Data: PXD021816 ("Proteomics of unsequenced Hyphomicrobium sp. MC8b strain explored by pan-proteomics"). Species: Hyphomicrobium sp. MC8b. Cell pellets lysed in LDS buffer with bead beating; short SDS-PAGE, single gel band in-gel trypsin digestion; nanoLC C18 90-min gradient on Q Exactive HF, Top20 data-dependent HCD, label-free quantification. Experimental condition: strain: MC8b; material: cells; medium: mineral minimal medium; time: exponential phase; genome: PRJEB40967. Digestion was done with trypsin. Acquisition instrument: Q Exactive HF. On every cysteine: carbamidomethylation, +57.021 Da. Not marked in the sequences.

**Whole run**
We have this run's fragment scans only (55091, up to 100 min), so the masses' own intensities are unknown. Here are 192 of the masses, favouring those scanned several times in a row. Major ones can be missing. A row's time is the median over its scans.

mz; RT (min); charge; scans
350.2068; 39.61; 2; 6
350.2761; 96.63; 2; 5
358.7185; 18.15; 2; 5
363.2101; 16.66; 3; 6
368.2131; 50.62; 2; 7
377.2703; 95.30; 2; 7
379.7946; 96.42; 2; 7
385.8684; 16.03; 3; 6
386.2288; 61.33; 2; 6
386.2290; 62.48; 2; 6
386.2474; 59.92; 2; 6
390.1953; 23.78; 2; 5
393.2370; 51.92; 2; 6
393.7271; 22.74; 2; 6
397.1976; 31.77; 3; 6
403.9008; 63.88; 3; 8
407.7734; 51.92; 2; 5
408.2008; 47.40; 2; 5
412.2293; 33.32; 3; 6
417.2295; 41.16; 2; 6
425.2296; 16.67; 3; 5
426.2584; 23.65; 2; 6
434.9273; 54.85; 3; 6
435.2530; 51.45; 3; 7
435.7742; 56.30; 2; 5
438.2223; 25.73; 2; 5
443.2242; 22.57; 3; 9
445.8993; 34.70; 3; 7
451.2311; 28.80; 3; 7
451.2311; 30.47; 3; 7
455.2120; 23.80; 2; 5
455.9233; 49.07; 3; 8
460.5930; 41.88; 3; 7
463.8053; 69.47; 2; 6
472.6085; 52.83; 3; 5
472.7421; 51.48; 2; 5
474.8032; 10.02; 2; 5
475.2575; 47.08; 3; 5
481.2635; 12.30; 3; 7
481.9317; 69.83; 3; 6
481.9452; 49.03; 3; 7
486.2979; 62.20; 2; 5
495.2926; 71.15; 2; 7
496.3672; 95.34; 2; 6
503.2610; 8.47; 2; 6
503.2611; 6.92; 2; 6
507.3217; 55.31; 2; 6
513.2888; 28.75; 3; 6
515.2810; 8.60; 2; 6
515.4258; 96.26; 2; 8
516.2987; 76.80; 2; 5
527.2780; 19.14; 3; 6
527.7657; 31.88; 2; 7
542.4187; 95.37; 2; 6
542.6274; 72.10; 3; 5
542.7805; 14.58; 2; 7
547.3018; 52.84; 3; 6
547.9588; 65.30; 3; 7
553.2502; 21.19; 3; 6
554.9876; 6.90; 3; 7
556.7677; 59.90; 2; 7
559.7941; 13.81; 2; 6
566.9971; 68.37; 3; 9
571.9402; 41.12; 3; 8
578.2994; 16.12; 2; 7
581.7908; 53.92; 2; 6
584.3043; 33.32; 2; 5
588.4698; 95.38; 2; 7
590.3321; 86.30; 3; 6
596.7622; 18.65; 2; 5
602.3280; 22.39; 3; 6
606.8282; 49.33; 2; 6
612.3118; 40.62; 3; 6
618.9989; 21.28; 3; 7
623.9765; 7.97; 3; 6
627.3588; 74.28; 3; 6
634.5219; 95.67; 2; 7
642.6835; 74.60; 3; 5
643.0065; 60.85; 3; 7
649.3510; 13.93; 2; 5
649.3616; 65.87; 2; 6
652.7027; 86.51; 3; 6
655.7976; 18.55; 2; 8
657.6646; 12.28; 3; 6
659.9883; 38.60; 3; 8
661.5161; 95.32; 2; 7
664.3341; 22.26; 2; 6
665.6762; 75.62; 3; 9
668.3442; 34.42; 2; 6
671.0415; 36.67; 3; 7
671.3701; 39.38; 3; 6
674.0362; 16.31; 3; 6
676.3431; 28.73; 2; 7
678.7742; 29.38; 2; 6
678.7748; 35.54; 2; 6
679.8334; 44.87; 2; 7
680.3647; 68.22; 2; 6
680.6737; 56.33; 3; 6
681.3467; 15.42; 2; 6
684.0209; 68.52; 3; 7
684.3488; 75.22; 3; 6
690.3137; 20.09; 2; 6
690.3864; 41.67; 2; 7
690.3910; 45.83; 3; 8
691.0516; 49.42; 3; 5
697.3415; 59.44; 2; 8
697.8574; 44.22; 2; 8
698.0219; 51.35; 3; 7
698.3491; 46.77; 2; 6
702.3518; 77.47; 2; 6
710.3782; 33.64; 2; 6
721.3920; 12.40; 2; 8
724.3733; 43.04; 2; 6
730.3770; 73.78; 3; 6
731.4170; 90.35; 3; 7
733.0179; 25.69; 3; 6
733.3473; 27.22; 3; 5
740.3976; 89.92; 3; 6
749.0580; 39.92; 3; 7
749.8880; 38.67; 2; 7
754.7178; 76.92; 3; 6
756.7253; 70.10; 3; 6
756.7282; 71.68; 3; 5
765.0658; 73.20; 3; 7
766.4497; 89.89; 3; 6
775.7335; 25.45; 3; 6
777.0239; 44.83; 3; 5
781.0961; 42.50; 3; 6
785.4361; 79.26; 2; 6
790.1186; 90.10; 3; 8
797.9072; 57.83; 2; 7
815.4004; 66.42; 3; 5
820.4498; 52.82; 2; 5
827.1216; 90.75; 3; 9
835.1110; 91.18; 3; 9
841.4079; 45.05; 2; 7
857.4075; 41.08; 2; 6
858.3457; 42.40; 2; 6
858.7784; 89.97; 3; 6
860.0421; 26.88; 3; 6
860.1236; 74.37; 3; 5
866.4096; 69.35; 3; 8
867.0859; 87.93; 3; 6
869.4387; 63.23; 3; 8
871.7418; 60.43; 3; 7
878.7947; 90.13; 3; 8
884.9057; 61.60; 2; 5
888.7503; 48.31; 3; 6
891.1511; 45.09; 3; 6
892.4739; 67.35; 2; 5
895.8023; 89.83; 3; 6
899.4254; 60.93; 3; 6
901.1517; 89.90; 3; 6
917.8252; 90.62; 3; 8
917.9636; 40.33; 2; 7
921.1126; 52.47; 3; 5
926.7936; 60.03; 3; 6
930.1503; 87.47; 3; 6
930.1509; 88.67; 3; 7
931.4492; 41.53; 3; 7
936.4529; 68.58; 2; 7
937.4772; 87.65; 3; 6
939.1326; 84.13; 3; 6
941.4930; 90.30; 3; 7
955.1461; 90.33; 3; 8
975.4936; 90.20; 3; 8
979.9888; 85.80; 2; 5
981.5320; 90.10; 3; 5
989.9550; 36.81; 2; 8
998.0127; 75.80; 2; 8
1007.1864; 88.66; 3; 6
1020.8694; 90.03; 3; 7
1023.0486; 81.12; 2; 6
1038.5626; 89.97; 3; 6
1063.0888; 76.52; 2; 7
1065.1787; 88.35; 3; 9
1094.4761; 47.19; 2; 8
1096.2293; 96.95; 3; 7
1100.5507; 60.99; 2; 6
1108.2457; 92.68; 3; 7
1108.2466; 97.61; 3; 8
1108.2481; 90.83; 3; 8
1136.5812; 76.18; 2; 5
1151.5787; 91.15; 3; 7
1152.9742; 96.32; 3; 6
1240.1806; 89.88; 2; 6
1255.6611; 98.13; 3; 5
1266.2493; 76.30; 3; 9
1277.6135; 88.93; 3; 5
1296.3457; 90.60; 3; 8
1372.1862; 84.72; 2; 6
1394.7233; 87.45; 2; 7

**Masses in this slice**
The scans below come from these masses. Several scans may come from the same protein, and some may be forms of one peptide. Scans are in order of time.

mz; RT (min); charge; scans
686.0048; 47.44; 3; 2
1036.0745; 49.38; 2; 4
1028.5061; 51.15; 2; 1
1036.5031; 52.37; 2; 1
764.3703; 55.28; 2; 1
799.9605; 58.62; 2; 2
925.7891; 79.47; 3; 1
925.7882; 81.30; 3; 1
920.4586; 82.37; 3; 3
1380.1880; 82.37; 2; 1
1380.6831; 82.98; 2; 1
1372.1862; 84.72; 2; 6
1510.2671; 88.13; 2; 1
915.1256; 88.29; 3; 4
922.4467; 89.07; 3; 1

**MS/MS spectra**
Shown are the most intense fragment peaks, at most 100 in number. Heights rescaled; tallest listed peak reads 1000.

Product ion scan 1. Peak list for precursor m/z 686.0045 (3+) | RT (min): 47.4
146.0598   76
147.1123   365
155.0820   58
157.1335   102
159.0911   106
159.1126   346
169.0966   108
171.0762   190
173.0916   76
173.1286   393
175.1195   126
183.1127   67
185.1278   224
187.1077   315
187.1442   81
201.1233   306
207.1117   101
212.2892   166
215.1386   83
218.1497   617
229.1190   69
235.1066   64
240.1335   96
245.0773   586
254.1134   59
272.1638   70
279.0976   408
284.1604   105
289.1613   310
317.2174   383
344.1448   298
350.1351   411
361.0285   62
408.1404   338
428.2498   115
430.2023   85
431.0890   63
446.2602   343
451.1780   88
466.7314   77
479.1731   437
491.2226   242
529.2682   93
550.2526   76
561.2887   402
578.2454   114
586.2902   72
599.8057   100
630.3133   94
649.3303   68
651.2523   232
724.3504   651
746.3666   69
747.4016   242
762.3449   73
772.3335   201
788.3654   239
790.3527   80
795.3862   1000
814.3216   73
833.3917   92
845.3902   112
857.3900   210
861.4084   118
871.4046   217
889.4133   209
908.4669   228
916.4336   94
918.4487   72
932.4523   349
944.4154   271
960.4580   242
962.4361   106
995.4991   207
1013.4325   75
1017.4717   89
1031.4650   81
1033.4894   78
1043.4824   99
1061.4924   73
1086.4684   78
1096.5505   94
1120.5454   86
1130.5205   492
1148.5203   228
Putative IDs:
1. VSADRGWTSTSIAYDEVAK - 99%
Peak labels: 147.1123 [y1], 218.1497 [y2], 317.2174 [y3], 159.1126 [y3(2+)], 446.2602 [y4], 561.2887 [y5], 724.3504 [y6], 795.3862 [y7], 908.4669 [y8], 995.4991 [y9], 1096.5505 [y10], 187.1077 [b2], 529.2682 [b5], 586.2902 [b6], 960.4580 [b9], 1061.4924 [b10], 1148.5203 [b11], 201.1233 [y2-17], 428.2498 [y4-18], 169.0966 [b2-18], 240.1335 [b3-18], 1043.4824 [b10-18], 1130.5205 [b11-18], 932.4523 [a9], 157.1335 [int(IA-28)], 185.1278 [int(IA)], 207.1117 [int(AY-28)], 229.1190 [int(EV)], 235.1066 [int(AY)], 245.0773 [int(DE)], 279.0976 [int(YD)], 344.1448 [int(DEV)], 350.1351 [int(AYD)], 408.1404 [int(YDE)], 430.2023 [int(SADR)], 479.1731 [int(AYDE)], 159.0911 [W immonium]

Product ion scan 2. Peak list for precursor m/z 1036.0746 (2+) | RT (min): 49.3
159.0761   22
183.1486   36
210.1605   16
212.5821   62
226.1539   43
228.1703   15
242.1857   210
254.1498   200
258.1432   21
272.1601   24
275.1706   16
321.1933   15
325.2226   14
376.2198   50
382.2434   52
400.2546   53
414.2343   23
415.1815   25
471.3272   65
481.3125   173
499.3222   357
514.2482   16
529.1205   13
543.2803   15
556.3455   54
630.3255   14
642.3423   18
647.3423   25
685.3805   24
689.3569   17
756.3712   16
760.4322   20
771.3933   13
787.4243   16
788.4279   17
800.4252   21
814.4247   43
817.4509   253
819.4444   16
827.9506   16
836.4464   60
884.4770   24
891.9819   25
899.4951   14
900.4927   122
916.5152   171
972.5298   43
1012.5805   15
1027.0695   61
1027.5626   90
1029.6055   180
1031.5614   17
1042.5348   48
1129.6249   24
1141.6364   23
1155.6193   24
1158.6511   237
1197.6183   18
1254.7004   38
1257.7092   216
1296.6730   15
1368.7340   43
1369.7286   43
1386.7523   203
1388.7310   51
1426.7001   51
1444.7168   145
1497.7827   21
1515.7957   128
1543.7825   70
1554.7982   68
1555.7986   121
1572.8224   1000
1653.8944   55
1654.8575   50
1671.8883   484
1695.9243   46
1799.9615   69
Putative IDs:
1. GTIKVGEEVEIVGIRDTQK - 99%
Peak labels: 275.1706 [y2], 376.2198 [y3], 647.3423 [y5], 760.4322 [y6], 817.4509 [y7], 916.5152 [y8], 1029.6055 [y9], 1158.6511 [y10], 1257.7092 [y11], 1386.7523 [y12], 1515.7957 [y13], 1572.8224 [y14], 1671.8883 [y15], 836.4464 [y15(2+)], 1799.9615 [y16], 900.4927 [y16(2+)], 159.0761 [b2], 272.1601 [b3], 400.2546 [b4], 499.3222 [b5], 556.3455 [b6], 685.3805 [b7], 814.4247 [b8], 1042.5348 [b10], 1155.6193 [b11], 1254.7004 [b12], 1695.9243 [b16], 258.1432 [y2-17], 630.3255 [y5-17], 800.4252 [y7-17], 899.4951 [y8-17], 1012.5805 [y9-17], 1141.6364 [y10-17], 1368.7340 [y12-18], 1369.7286 [y12-17], 1497.7827 [y13-18], 1554.7982 [y14-18], 1555.7986 [y14-17], 1653.8944 [y15-18], 1654.8575 [y15-17], 891.9819 [y16-17(2+)], 254.1498 [b3-18], 382.2434 [b4-18], 481.3125 [b5-18], 471.3272 [a5], 1027.0695 [p-18(2+)], 1027.5626 [p-17(2+)], 228.1703 [int(KV)], 242.1857 [int(IK)], 414.2343 [int(KVGE)], 415.1815 [int(VGEE)]

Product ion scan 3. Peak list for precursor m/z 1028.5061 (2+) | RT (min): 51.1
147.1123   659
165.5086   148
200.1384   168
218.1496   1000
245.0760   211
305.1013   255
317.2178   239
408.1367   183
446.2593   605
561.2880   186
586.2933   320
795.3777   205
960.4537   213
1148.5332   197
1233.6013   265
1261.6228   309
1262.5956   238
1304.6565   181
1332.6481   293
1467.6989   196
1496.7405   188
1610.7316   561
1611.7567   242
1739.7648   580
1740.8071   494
The same neutral mass as scan 1, in a different charge state, but 4 min later. The peaks in common include that scan's b9, b11, y1, y2, y3, y4, y5 and y7.
Putative IDs:
1. VSADRGWTSTSIAYDEVAK - 99%
Peak labels: 147.1123 [y1], 218.1496 [y2], 317.2178 [y3], 446.2593 [y4], 561.2880 [y5], 795.3777 [y7], 586.2933 [b6], 960.4537 [b9], 1148.5332 [b11], 1261.6228 [b12], 1332.6481 [b13], 1610.7316 [b15], 1739.7648 [b16], 200.1384 [y2-18], 1304.6565 [a13], 245.0760 [int(DE)], 408.1367 [int(YDE)]

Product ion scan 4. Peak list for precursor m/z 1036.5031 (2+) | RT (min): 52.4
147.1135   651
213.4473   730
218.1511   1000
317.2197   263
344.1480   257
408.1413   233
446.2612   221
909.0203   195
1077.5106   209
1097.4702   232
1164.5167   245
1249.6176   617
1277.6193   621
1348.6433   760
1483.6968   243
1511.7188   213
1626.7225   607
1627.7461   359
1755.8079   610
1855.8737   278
Against scan 3, the neutral mass is about 15.99 Da heavier. The peaks in common include scan 3's y1, y2, y3 and y4. Moved by the same mass: that scan's b11 to 1164.5167, b12 to 1277.6193, b13 to 1348.6433, b15 to 1626.7225.
Putative IDs:
1. VSADRGW[Oxidation]TSTSIAYDEVAK - 65%
Peak labels: 147.1135 [y1], 218.1511 [y2], 317.2197 [y3], 446.2612 [y4], 1077.5106 [b10], 1164.5167 [b11], 1277.6193 [b12], 1348.6433 [b13], 1511.7188 [b14], 1626.7225 [b15], 1755.8079 [b16], 1249.6176 [a12], 344.1480 [int(DEV)], 408.1413 [int(YDE)]

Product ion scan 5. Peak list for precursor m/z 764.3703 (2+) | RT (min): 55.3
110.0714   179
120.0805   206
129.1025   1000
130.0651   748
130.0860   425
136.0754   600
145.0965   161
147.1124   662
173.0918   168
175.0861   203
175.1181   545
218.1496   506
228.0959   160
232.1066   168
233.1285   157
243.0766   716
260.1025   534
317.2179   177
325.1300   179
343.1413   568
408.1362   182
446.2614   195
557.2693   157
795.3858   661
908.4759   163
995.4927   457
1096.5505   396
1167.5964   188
Against scan 1, this peptide measures about 528.27 Da lighter. The peaks in common include that scan's y1, y2, y3, y4, y7, y8, y9 and y10.
Putative IDs:
1. GWTSTSIAYDEVAK - 99%
Peak labels: 147.1124 [y1], 218.1496 [y2], 317.2179 [y3], 446.2614 [y4], 795.3858 [y7], 908.4759 [y8], 995.4927 [y9], 1096.5505 [y10], 129.1025 [y1-18], 130.0860 [y1-17], 408.1362 [int(YDE)], 136.0754 [Y immonium]

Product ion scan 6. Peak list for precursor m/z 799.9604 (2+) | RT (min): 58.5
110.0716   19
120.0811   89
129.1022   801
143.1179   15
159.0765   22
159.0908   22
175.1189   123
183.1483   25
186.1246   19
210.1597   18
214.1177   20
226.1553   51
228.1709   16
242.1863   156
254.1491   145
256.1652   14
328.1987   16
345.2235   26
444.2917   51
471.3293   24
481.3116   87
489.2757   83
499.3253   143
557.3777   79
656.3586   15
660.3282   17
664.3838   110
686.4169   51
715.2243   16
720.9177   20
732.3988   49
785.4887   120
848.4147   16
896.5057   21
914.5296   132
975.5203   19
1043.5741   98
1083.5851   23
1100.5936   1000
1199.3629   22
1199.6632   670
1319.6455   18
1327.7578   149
Compared with scan 2, the neutral mass is about 472.23 Da lighter. The peaks in common include that scan's b2 and b5. Moved by the same mass: that scan's y5 to 175.1189 (y1 here), y7 to 345.2235 (y3 here), y8 to 444.2917 (y4 here), y9 to 557.3777 (y5 here), y10 to 686.4169 (y6 here).
Putative IDs:
1. GTIKVGEEVEIVGIR - 99%
Peak labels: 175.1189 [y1], 345.2235 [y3], 444.2917 [y4], 557.3777 [y5], 686.4169 [y6], 785.4887 [y7], 914.5296 [y8], 1043.5741 [y9], 1100.5936 [y10], 1199.6632 [y11], 1327.7578 [y12], 664.3838 [y12(2+)], 720.9177 [y13(2+)], 159.0765 [b2], 499.3253 [b5], 656.3586 [b13(2+)], 328.1987 [y3-17], 254.1491 [b3-18], 481.3116 [b5-18], 471.3293 [a5], 228.1709 [int(KV)], 242.1863 [int(IK)]

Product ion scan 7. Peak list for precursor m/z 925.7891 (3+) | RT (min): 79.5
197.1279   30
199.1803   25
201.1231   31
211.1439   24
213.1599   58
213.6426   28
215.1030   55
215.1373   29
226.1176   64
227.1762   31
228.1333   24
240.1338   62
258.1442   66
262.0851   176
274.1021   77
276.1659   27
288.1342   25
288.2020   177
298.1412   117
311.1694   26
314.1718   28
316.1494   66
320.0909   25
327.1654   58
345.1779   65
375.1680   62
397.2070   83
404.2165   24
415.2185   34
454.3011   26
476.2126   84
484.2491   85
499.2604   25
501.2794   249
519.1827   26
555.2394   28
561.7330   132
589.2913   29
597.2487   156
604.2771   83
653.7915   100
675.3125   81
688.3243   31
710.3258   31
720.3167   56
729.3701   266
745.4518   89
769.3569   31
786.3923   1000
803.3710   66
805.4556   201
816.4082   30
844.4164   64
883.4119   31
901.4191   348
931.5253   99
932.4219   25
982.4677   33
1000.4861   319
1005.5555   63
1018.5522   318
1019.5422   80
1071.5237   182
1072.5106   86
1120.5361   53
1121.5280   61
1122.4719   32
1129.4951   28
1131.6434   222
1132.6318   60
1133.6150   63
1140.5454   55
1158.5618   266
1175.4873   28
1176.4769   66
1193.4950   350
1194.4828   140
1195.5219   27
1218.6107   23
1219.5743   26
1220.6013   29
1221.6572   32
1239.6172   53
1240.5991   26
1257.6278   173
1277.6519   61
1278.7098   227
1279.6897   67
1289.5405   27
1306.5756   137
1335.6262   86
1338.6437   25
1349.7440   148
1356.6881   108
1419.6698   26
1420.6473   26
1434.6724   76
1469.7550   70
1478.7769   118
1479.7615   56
Putative IDs:
1. NM[Oxidation]ITGAAQM[Oxidation]DGAILVVSAVDGPMPQTR - 99%
Peak labels: 276.1659 [y2], 501.2794 [y4], 729.3701 [y6], 786.3923 [y7], 901.4191 [y8], 1000.4861 [y9], 1071.5237 [y10], 1158.5618 [y11], 1257.6278 [y12], 1356.6881 [y13], 1469.7550 [y14], 262.0851 [b2], 375.1680 [b3], 476.2126 [b4], 604.2771 [b6], 675.3125 [b7], 803.3710 [b8], 1122.4719 [b11], 1193.4950 [b12], 1306.5756 [b13], 1419.6698 [b14], 484.2491 [y4-17], 769.3569 [y7-17], 883.4119 [y8-18], 982.4677 [y9-18], 1140.5454 [y11-18], 1239.6172 [y12-18], 1240.5991 [y12-17], 311.1694 [b3-64], 1129.4951 [b12-64], 1175.4873 [b12-18], 1176.4769 [b12-17], 1289.5405 [b13-17], 197.1279 [int(IT-18)], 199.1803 [int(IL-28)], 213.1599 [int(LV)], 215.1030 [int(VD)], 215.1373 [int(IT)], 226.1176 [int(PQ)], 227.1762 [int(IL)], 240.1338 [int(VSA-18)], 258.1442 [int(VSA)], 320.0909 [int(M[Oxidation]DG)], 327.1654 [int(PQT)]

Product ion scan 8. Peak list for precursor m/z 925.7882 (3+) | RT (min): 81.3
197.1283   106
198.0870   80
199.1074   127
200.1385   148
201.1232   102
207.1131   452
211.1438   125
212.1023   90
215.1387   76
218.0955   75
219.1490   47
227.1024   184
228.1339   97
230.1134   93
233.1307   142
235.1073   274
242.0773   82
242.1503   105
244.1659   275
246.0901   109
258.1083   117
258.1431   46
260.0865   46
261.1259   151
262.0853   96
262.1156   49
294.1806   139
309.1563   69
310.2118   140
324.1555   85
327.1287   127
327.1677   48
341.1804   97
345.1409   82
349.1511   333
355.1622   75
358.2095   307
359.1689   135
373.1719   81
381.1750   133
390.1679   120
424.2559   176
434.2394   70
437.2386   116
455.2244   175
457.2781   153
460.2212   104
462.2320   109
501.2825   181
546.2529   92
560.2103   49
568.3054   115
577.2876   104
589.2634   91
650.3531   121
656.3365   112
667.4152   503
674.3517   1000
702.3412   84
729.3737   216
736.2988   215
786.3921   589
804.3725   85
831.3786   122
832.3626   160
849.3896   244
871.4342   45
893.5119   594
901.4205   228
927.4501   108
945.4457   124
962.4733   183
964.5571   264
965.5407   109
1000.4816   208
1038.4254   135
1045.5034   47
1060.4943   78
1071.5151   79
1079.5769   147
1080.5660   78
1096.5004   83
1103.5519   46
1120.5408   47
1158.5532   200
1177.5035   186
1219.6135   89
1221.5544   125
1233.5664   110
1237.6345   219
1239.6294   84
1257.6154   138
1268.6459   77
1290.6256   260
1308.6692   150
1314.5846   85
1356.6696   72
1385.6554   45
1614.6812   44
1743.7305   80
The same precursor as scan 7, but 2 min later. Recurring here: scan 7's y6, y7, y8, y9, y10, y11, y12 and y13.
Putative IDs:
1. NM[Oxidation]ITGAAQM[Oxidation]DGAILVVSAVDGPMPQTR - 90%
Peak labels: 501.2825 [y4], 729.3737 [y6], 786.3921 [y7], 901.4205 [y8], 1000.4816 [y9], 1071.5151 [y10], 1158.5532 [y11], 1257.6154 [y12], 1356.6696 [y13], 262.0853 [b2], 1239.6294 [y12-18], 198.0870 [b2-64]

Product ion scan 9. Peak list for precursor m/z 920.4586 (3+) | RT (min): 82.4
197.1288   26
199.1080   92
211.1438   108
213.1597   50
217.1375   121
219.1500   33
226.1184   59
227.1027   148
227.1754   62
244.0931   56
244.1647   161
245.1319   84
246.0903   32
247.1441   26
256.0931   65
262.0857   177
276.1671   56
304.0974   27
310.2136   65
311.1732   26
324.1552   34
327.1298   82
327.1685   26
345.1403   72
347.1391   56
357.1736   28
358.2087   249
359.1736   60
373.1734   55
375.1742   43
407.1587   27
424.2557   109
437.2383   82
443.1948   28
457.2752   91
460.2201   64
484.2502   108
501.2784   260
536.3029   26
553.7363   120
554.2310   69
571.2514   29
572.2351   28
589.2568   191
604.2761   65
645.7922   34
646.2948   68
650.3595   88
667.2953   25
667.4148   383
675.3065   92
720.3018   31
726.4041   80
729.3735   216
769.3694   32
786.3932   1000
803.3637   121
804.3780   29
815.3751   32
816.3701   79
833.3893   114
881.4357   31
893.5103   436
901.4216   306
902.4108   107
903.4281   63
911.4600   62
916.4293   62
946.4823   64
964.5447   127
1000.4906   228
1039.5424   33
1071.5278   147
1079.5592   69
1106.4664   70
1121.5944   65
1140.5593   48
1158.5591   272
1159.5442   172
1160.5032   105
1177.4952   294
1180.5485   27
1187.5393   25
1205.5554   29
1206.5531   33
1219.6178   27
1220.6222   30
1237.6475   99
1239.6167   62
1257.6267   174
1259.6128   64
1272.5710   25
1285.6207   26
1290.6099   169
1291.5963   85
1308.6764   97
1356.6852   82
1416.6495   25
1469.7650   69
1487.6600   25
Compared with scan 8, the neutral mass is about 15.99 Da lighter. Recurring here: that scan's y6, y7, y8, y9, y10, y11, y12 and y13.
Putative IDs:
1. NM[Oxidation]ITGAAQMDGAILVVSAVDGPMPQTR - 90%
2. NMITGAAQM[Oxidation]DGAILVVSAVDGPMPQTR - 5%
Same sequence; the site is what is uncertain.
Peak labels for the first candidate: 276.1671 [y2], 501.2784 [y4], 729.3735 [y6], 786.3932 [y7], 901.4216 [y8], 1000.4906 [y9], 1071.5278 [y10], 1158.5591 [y11], 1257.6267 [y12], 1356.6852 [y13], 1469.7650 [y14], 262.0857 [b2], 375.1742 [b3], 604.2761 [b6], 675.3065 [b7], 803.3637 [b8], 1106.4664 [b11], 1177.4952 [b12], 484.2502 [y4-17], 769.3694 [y7-17], 1140.5593 [y11-18], 1239.6167 [y12-18], 311.1732 [b3-64], 1272.5710 [b13-18], 213.1597 [int(LV)], 226.1184 [int(PQ)], 227.1754 [int(IL)], 244.0931 [int(DGA)], 304.0974 [int(MDG)], 327.1685 [int(PQT)], 373.1734 [int(SAVD)]

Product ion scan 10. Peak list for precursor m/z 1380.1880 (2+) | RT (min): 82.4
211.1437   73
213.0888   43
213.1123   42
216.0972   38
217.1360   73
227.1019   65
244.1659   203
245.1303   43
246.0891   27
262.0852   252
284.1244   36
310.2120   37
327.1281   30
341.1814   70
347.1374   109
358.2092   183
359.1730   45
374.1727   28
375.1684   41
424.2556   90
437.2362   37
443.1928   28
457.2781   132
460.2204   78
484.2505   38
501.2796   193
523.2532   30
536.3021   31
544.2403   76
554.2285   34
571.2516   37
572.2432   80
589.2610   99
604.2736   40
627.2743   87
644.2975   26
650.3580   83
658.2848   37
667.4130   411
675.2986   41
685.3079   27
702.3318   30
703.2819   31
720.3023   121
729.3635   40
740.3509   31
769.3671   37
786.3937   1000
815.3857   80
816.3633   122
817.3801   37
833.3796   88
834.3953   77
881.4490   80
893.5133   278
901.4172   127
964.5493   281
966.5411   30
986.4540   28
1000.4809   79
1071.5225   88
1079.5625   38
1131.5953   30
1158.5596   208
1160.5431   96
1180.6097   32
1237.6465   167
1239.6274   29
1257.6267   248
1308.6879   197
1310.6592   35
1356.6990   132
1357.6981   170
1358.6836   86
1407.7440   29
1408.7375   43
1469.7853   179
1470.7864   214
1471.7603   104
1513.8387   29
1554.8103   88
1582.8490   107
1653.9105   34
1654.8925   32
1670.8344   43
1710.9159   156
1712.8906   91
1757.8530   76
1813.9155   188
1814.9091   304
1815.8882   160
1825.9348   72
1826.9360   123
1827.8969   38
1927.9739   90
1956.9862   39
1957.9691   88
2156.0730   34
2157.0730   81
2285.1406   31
The same neutral mass as scan 9, at another charge and at about the same time. Shared peaks include that scan's y7, y8, y9, y10, y11, y12, y13 and y14.
Putative IDs:
1. NM[Oxidation]ITGAAQMDGAILVVSAVDGPMPQTR - 80%
2. NMITGAAQM[Oxidation]DGAILVVSAVDGPMPQTR - 10%
Same sequence; the site is what is uncertain.
Peak labels for the first candidate: 501.2796 [y4], 729.3635 [y6], 786.3937 [y7], 901.4172 [y8], 1000.4809 [y9], 1071.5225 [y10], 1158.5596 [y11], 1257.6267 [y12], 1356.6990 [y13], 1469.7853 [y14], 1582.8490 [y15], 1653.9105 [y16], 1710.9159 [y17], 1825.9348 [y18], 1956.9862 [y19], 2156.0730 [y21], 262.0852 [b2], 375.1684 [b3], 604.2736 [b6], 484.2505 [y4-17], 769.3671 [y7-17], 1239.6274 [y12-18], 658.2848 [b7-17], 1670.8344 [b17-18], 1357.6981 [y13 M+1], 1470.7864 [y14 M+1], 1826.9360 [y18 M+1], 2157.0730 [y21 M+1]

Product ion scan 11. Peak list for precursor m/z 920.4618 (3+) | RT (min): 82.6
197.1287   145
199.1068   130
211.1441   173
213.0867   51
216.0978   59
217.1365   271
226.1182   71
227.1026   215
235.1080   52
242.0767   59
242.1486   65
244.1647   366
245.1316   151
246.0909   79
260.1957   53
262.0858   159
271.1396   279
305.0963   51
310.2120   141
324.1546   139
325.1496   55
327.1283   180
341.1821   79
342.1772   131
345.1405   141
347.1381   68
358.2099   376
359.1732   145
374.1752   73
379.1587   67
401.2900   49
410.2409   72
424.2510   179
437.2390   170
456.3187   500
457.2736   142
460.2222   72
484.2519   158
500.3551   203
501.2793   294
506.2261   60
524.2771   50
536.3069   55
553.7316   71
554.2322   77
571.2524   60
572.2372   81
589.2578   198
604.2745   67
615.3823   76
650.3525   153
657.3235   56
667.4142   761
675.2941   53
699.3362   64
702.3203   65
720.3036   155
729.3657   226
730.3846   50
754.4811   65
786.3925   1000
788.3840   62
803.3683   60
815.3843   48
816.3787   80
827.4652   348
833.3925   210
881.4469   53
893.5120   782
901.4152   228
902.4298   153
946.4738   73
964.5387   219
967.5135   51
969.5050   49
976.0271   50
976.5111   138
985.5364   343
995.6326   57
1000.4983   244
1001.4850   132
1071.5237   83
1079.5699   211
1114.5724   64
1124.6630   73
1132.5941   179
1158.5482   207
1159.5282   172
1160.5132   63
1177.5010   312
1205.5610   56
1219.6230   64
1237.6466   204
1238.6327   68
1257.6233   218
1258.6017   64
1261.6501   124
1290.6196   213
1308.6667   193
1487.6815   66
The same precursor as scan 9 and at about the same time. A modification may sit on another residue here, which would move the fragments between the two sites. The peaks in common include scan 9's y4, y6, y7, y8, y9, y10, y11 and y12.
Putative IDs:
1. NMITGAAQM[Oxidation]DGAILVVSAVDGPMPQTR - 80%
2. NM[Oxidation]ITGAAQMDGAILVVSAVDGPMPQTR - 10%
Same sequence; the site is what is uncertain.
Peak labels for the first candidate: 501.2793 [y4], 729.3657 [y6], 786.3925 [y7], 901.4152 [y8], 1000.4983 [y9], 1071.5237 [y10], 1158.5482 [y11], 1257.6233 [y12], 827.4652 [y16(2+)], 246.0909 [b2], 359.1732 [b3], 460.2222 [b4], 1177.5010 [b12], 484.2519 [y4-17], 571.2524 [b6-17], 242.1486 [int(GAI)], 271.1396 [int(AAQ)], 347.1381 [int(AQM[Oxidation])]

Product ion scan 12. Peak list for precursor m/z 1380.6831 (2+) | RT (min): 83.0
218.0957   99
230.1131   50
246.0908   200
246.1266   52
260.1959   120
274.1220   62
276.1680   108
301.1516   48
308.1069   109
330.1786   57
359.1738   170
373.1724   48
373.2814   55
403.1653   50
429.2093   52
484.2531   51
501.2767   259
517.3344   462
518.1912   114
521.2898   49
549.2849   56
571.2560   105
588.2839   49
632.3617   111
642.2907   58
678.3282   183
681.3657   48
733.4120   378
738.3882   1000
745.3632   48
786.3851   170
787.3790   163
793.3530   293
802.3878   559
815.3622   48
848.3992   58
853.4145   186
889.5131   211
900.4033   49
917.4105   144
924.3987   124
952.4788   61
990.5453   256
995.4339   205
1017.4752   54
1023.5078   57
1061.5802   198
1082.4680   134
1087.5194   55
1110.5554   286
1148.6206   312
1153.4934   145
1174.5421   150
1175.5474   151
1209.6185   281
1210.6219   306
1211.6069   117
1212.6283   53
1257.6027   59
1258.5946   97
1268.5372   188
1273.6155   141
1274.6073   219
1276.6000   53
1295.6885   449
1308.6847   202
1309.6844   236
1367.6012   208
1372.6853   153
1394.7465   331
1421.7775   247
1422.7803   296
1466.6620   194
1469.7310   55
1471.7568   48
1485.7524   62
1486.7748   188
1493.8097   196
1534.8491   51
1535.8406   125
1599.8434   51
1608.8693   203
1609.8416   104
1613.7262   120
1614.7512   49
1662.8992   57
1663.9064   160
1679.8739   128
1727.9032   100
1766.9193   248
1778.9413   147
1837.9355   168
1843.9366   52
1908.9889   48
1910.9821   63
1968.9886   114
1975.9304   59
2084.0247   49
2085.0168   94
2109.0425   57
Putative IDs:
1. NMITGAAQMDGAILVVSAVDGPM[Oxidation]PQTR with an M+1 precursor - 85%
2. NMITGAAQMDGAILVVSAVDGP[Oxidation]MPQTR with an M+1 precursor - 10%
Same sequence; the site is what is uncertain.
Peak labels for the first candidate: 276.1680 [y2], 501.2767 [y4], 745.3632 [y6], 802.3878 [y7], 917.4105 [y8], 1087.5194 [y10], 1174.5421 [y11], 1273.6155 [y12], 1372.6853 [y13], 1485.7524 [y14], 246.0908 [b2], 359.1738 [b3], 588.2839 [b6], 787.3790 [b8], 484.2531 [y4-17], 681.3657 [y6-64], 738.3882 [y7-64], 853.4145 [y8-64], 952.4788 [y9-64], 1110.5554 [y11-64], 1209.6185 [y12-64], 1308.6847 [y13-64], 678.3282 [y13-17(2+)], 1421.7775 [y14-64], 1534.8491 [y15-64], 1908.9889 [y19-64], 2084.0247 [y20-17], 571.2560 [b6-17], 642.2907 [b7-17], 900.4033 [b9-18], 1469.7310 [b15-17], 218.0957 [a2], 230.1131 [int(TGA)], 301.1516 [int(TGAA)], 373.1724 [int(SAVD)], 1175.5474 [y11 M+1], 1210.6219 [y12-64 M+1], 1309.6844 [y13-64 M+1], 1422.7803 [y14-64 M+1], 1535.8406 [y15-64 M+1], 2085.0168 [y20-17 M+1]

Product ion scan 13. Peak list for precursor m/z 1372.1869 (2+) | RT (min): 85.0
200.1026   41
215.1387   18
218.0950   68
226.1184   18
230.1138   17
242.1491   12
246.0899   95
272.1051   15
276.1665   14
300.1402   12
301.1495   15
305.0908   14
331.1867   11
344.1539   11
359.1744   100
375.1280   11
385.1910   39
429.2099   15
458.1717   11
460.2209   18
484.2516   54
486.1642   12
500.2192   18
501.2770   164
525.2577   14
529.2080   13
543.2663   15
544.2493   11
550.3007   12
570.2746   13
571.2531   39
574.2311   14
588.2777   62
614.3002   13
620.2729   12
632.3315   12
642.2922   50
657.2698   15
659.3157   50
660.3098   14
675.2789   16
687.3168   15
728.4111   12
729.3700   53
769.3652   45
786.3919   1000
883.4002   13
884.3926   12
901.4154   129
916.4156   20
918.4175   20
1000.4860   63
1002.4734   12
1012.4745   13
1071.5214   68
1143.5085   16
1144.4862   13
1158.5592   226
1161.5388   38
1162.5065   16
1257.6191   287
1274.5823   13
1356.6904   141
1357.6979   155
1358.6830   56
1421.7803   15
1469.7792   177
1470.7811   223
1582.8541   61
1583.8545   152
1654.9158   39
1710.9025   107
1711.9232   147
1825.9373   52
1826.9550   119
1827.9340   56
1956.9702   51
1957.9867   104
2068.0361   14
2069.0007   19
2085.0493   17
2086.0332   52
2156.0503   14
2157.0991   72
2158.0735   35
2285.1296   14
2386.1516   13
Compared with scan 9, the neutral mass is about 15.99 Da lighter. Shared peaks include that scan's y7, y8, y9, y10, y11, y12, y13 and y14. Shifted by that mass: scan 9's b2 to 246.0899, b3 to 359.1744, b6 to 588.2777, b7 to 659.3157.
Putative IDs:
1. NMITGAAQMDGAILVVSAVDGPMPQTR - 99%
Peak labels: 276.1665 [y2], 501.2770 [y4], 729.3700 [y6], 786.3919 [y7], 901.4154 [y8], 1000.4860 [y9], 1071.5214 [y10], 1158.5592 [y11], 1257.6191 [y12], 1356.6904 [y13], 1469.7792 [y14], 1582.8541 [y15], 1710.9025 [y17], 1825.9373 [y18], 1956.9702 [y19], 2085.0493 [y20], 2156.0503 [y21], 246.0899 [b2], 359.1744 [b3], 460.2209 [b4], 588.2777 [b6], 659.3157 [b7], 918.4175 [b9], 1274.5823 [b13], 1957.9867 [b20], 484.2516 [y4-17], 614.3002 [y5-18], 883.4002 [y8-18], 884.3926 [y8-17], 2068.0361 [y20-17], 500.2192 [b5-17], 570.2746 [b6-18], 571.2531 [b6-17], 642.2922 [b7-17], 769.3652 [b8-18], 1144.4862 [b12-17], 218.0950 [a2], 200.1026 [int(AQ)], 215.1387 [int(IT)], 226.1184 [int(PQ)], 230.1138 [int(QT)], 242.1491 [int(GAI)], 301.1495 [int(TGAA)], 1357.6979 [y13 M+1], 1470.7811 [y14 M+1]

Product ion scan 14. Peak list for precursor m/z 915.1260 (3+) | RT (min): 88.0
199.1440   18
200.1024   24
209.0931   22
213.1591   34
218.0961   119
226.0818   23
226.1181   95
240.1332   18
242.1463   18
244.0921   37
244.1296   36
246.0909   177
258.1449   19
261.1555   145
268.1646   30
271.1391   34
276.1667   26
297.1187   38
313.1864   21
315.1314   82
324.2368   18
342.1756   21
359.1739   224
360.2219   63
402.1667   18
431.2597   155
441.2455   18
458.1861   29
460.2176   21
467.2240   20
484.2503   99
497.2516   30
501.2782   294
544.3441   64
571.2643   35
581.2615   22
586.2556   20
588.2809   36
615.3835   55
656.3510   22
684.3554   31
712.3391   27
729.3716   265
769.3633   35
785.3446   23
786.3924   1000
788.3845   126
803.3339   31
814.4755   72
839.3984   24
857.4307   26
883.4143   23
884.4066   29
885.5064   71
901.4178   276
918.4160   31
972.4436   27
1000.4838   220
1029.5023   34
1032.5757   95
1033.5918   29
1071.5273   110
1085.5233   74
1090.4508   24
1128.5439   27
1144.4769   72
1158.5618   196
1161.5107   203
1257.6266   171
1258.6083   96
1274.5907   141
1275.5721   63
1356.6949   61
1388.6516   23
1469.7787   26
Same neutral mass as scan 13, at another charge, but 3 min later. The peaks in common include scan 13's y7, y8, y9, y10, y11, y12, y13 and y14.
Putative IDs:
1. NMITGAAQMDGAILVVSAVDGPMPQTR - 99%
Peak labels: 276.1667 [y2], 501.2782 [y4], 729.3716 [y6], 786.3924 [y7], 901.4178 [y8], 1000.4838 [y9], 1071.5273 [y10], 1158.5618 [y11], 1257.6266 [y12], 1356.6949 [y13], 1469.7787 [y14], 246.0909 [b2], 359.1739 [b3], 460.2176 [b4], 588.2809 [b6], 918.4160 [b9], 1161.5107 [b12], 1274.5907 [b13], 484.2503 [y4-17], 712.3391 [y6-17], 883.4143 [y8-18], 769.3633 [b8-18], 1144.4769 [b12-17], 218.0961 [a2], 199.1440 [int(VV)], 200.1024 [int(AQ)], 213.1591 [int(LV)], 226.1181 [int(PQ)], 240.1332 [int(VSA-18)], 244.0921 [int(DGA)], 258.1449 [int(VSA)], 271.1391 [int(AAQ)]

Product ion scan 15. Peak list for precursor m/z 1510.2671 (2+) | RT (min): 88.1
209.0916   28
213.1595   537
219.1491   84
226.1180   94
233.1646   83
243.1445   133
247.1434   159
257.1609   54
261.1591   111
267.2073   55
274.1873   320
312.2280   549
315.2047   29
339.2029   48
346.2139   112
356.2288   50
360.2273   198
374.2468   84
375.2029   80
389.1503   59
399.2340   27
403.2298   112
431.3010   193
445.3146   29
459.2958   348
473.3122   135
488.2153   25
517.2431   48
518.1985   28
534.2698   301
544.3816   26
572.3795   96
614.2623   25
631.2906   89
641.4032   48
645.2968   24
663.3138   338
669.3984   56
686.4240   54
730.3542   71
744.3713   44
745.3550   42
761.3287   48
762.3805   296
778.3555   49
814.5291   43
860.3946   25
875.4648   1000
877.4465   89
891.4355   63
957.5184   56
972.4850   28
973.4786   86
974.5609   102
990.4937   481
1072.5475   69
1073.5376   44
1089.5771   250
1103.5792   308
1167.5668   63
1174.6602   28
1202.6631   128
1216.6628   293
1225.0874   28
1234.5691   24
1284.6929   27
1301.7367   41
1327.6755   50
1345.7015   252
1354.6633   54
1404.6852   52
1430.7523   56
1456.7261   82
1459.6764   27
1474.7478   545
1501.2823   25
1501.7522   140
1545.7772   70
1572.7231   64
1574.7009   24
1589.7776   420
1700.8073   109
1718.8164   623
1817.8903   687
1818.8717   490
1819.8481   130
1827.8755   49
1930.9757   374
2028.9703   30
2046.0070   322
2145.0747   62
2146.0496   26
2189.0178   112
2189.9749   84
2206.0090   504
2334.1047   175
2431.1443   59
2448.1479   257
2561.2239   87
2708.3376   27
Putative IDs:
1. IVVFLNKCDIVEDEELLDLVEMEVR - 99%
Peak labels: 274.1873 [y2], 403.2298 [y3], 534.2698 [y4], 663.3138 [y5], 762.3805 [y6], 875.4648 [y7], 990.4937 [y8], 1103.5792 [y9], 1216.6628 [y10], 1345.7015 [y11], 1474.7478 [y12], 1589.7776 [y13], 1718.8164 [y14], 1817.8903 [y15], 1930.9757 [y16], 2046.0070 [y17], 2206.0090 [y18], 2334.1047 [y19], 1167.5668 [y19(2+)], 2448.1479 [y20], 2561.2239 [y21], 2708.3376 [y22], 1354.6633 [y22(2+)], 213.1595 [b2], 312.2280 [b3], 459.2958 [b4], 572.3795 [b5], 686.4240 [b6], 814.5291 [b7], 974.5609 [b8], 1089.5771 [b9], 1202.6631 [b10], 1301.7367 [b11], 2145.0747 [b18], 257.1609 [y2-17], 517.2431 [y4-17], 645.2968 [y5-18], 744.3713 [y6-18], 745.3550 [y6-17], 972.4850 [y8-18], 973.4786 [y8-17], 1456.7261 [y12-18], 1700.8073 [y14-18], 2028.9703 [y17-17], 2189.0178 [y18-17], 2431.1443 [y20-17], 669.3984 [b6-17], 957.5184 [b8-17], 1072.5475 [b9-17], 1284.6929 [b11-17], 431.3010 [a4], 1174.6602 [a10], 1501.2823 [p-18(2+)], 1501.7522 [p-17(2+)], 219.1491 [int(VF-28)], 233.1646 [int(FL-28)], 243.1445 [int(NK)], 247.1434 [int(VF)], 261.1591 [int(FL)], 346.2139 [int(VVF)], 356.2288 [int(LNK)], 360.2273 [int(VFL)], 375.2029 [int(FLN)], 389.1503 [int(CDI)], 488.2153 [int(CDIV)]

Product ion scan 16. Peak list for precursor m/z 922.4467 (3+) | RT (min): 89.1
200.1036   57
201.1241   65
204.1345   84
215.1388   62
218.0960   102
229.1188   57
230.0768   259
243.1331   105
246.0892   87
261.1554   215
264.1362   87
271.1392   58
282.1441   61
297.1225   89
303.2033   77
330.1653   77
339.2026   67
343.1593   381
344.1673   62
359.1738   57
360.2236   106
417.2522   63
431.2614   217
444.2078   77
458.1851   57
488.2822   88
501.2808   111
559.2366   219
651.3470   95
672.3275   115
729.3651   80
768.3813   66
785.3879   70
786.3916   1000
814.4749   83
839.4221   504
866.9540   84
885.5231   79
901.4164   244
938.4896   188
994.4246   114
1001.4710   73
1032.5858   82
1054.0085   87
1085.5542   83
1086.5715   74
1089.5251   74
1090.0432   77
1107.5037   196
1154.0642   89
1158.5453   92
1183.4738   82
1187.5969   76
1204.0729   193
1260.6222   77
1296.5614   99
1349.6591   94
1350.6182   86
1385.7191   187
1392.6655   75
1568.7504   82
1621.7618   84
Putative IDs:
1. NMITGAAQMDGAILVVSAVDGPMPQTR + a sodium ion in place of a proton (+21.982 Da) (site open) - 40%
Peak labels: 501.2808 [y4], 729.3651 [y6], 786.3916 [y7], 901.4164 [y8], 1158.5453 [y11], 1054.0085 [y20(2+)], 1089.5251 [y21(2+)], 1204.0729 [y24(2+)], 1260.6222 [y25(2+)], 246.0892 [b2], 359.1738 [b3], 1183.4738 [b12], 1296.5614 [b13], 768.3813 [y7-18], 218.0960 [a2], 200.1036 [int(GAA)], 271.1392 [int(AAQ)], 343.1593 [int(AVDG)]

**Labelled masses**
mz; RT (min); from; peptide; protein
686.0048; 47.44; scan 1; VSADRGWTSTSIAYDEVAK; tuf
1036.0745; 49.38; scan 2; GTIKVGEEVEIVGIRDTQK; a variant or close relative of tuf
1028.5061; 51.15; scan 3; VSADRGWTSTSIAYDEVAK; tuf
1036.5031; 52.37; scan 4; VSADRGW[Oxidation]TSTSIAYDEVAK (uncertain); tuf, if the peptide is right
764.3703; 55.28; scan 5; GWTSTSIAYDEVAK; tuf
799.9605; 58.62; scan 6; GTIKVGEEVEIVGIR; a variant or close relative of tuf
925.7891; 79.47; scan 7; NM[Oxidation]ITGAAQM[Oxidation]DGAILVVSAVDGPMPQTR; tuf
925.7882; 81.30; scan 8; NM[Oxidation]ITGAAQM[Oxidation]DGAILVVSAVDGPMPQTR; tuf
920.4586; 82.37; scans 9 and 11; NM[Oxidation]ITGAAQMDGAILVVSAVDGPMPQTR (site uncertain); tuf
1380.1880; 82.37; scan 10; NM[Oxidation]ITGAAQMDGAILVVSAVDGPMPQTR (site uncertain); tuf
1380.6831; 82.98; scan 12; NMITGAAQMDGAILVVSAVDGPM[Oxidation]PQTR with an M+1 precursor (site uncertain); tuf
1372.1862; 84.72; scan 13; NMITGAAQMDGAILVVSAVDGPMPQTR; tuf
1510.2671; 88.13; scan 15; IVVFLNKCDIVEDEELLDLVEMEVR; tuf
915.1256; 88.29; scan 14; NMITGAAQMDGAILVVSAVDGPMPQTR; tuf
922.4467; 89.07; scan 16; NMITGAAQMDGAILVVSAVDGPMPQTR with a sodium ion in place of a proton (+21.982 Da); the site is not settled (only a guess); tuf, if the peptide is right

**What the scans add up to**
- Scans 1, 2, 3, 5, 6, 7, 8, 9, 10, 11, 12, 13, 14 and 15: 6 peptides of Elongation factor Tu (tuf, A0A1I7ND00, Hyphomicrobium facile) or of its close relatives. Scans 4 and 16 may belong here too.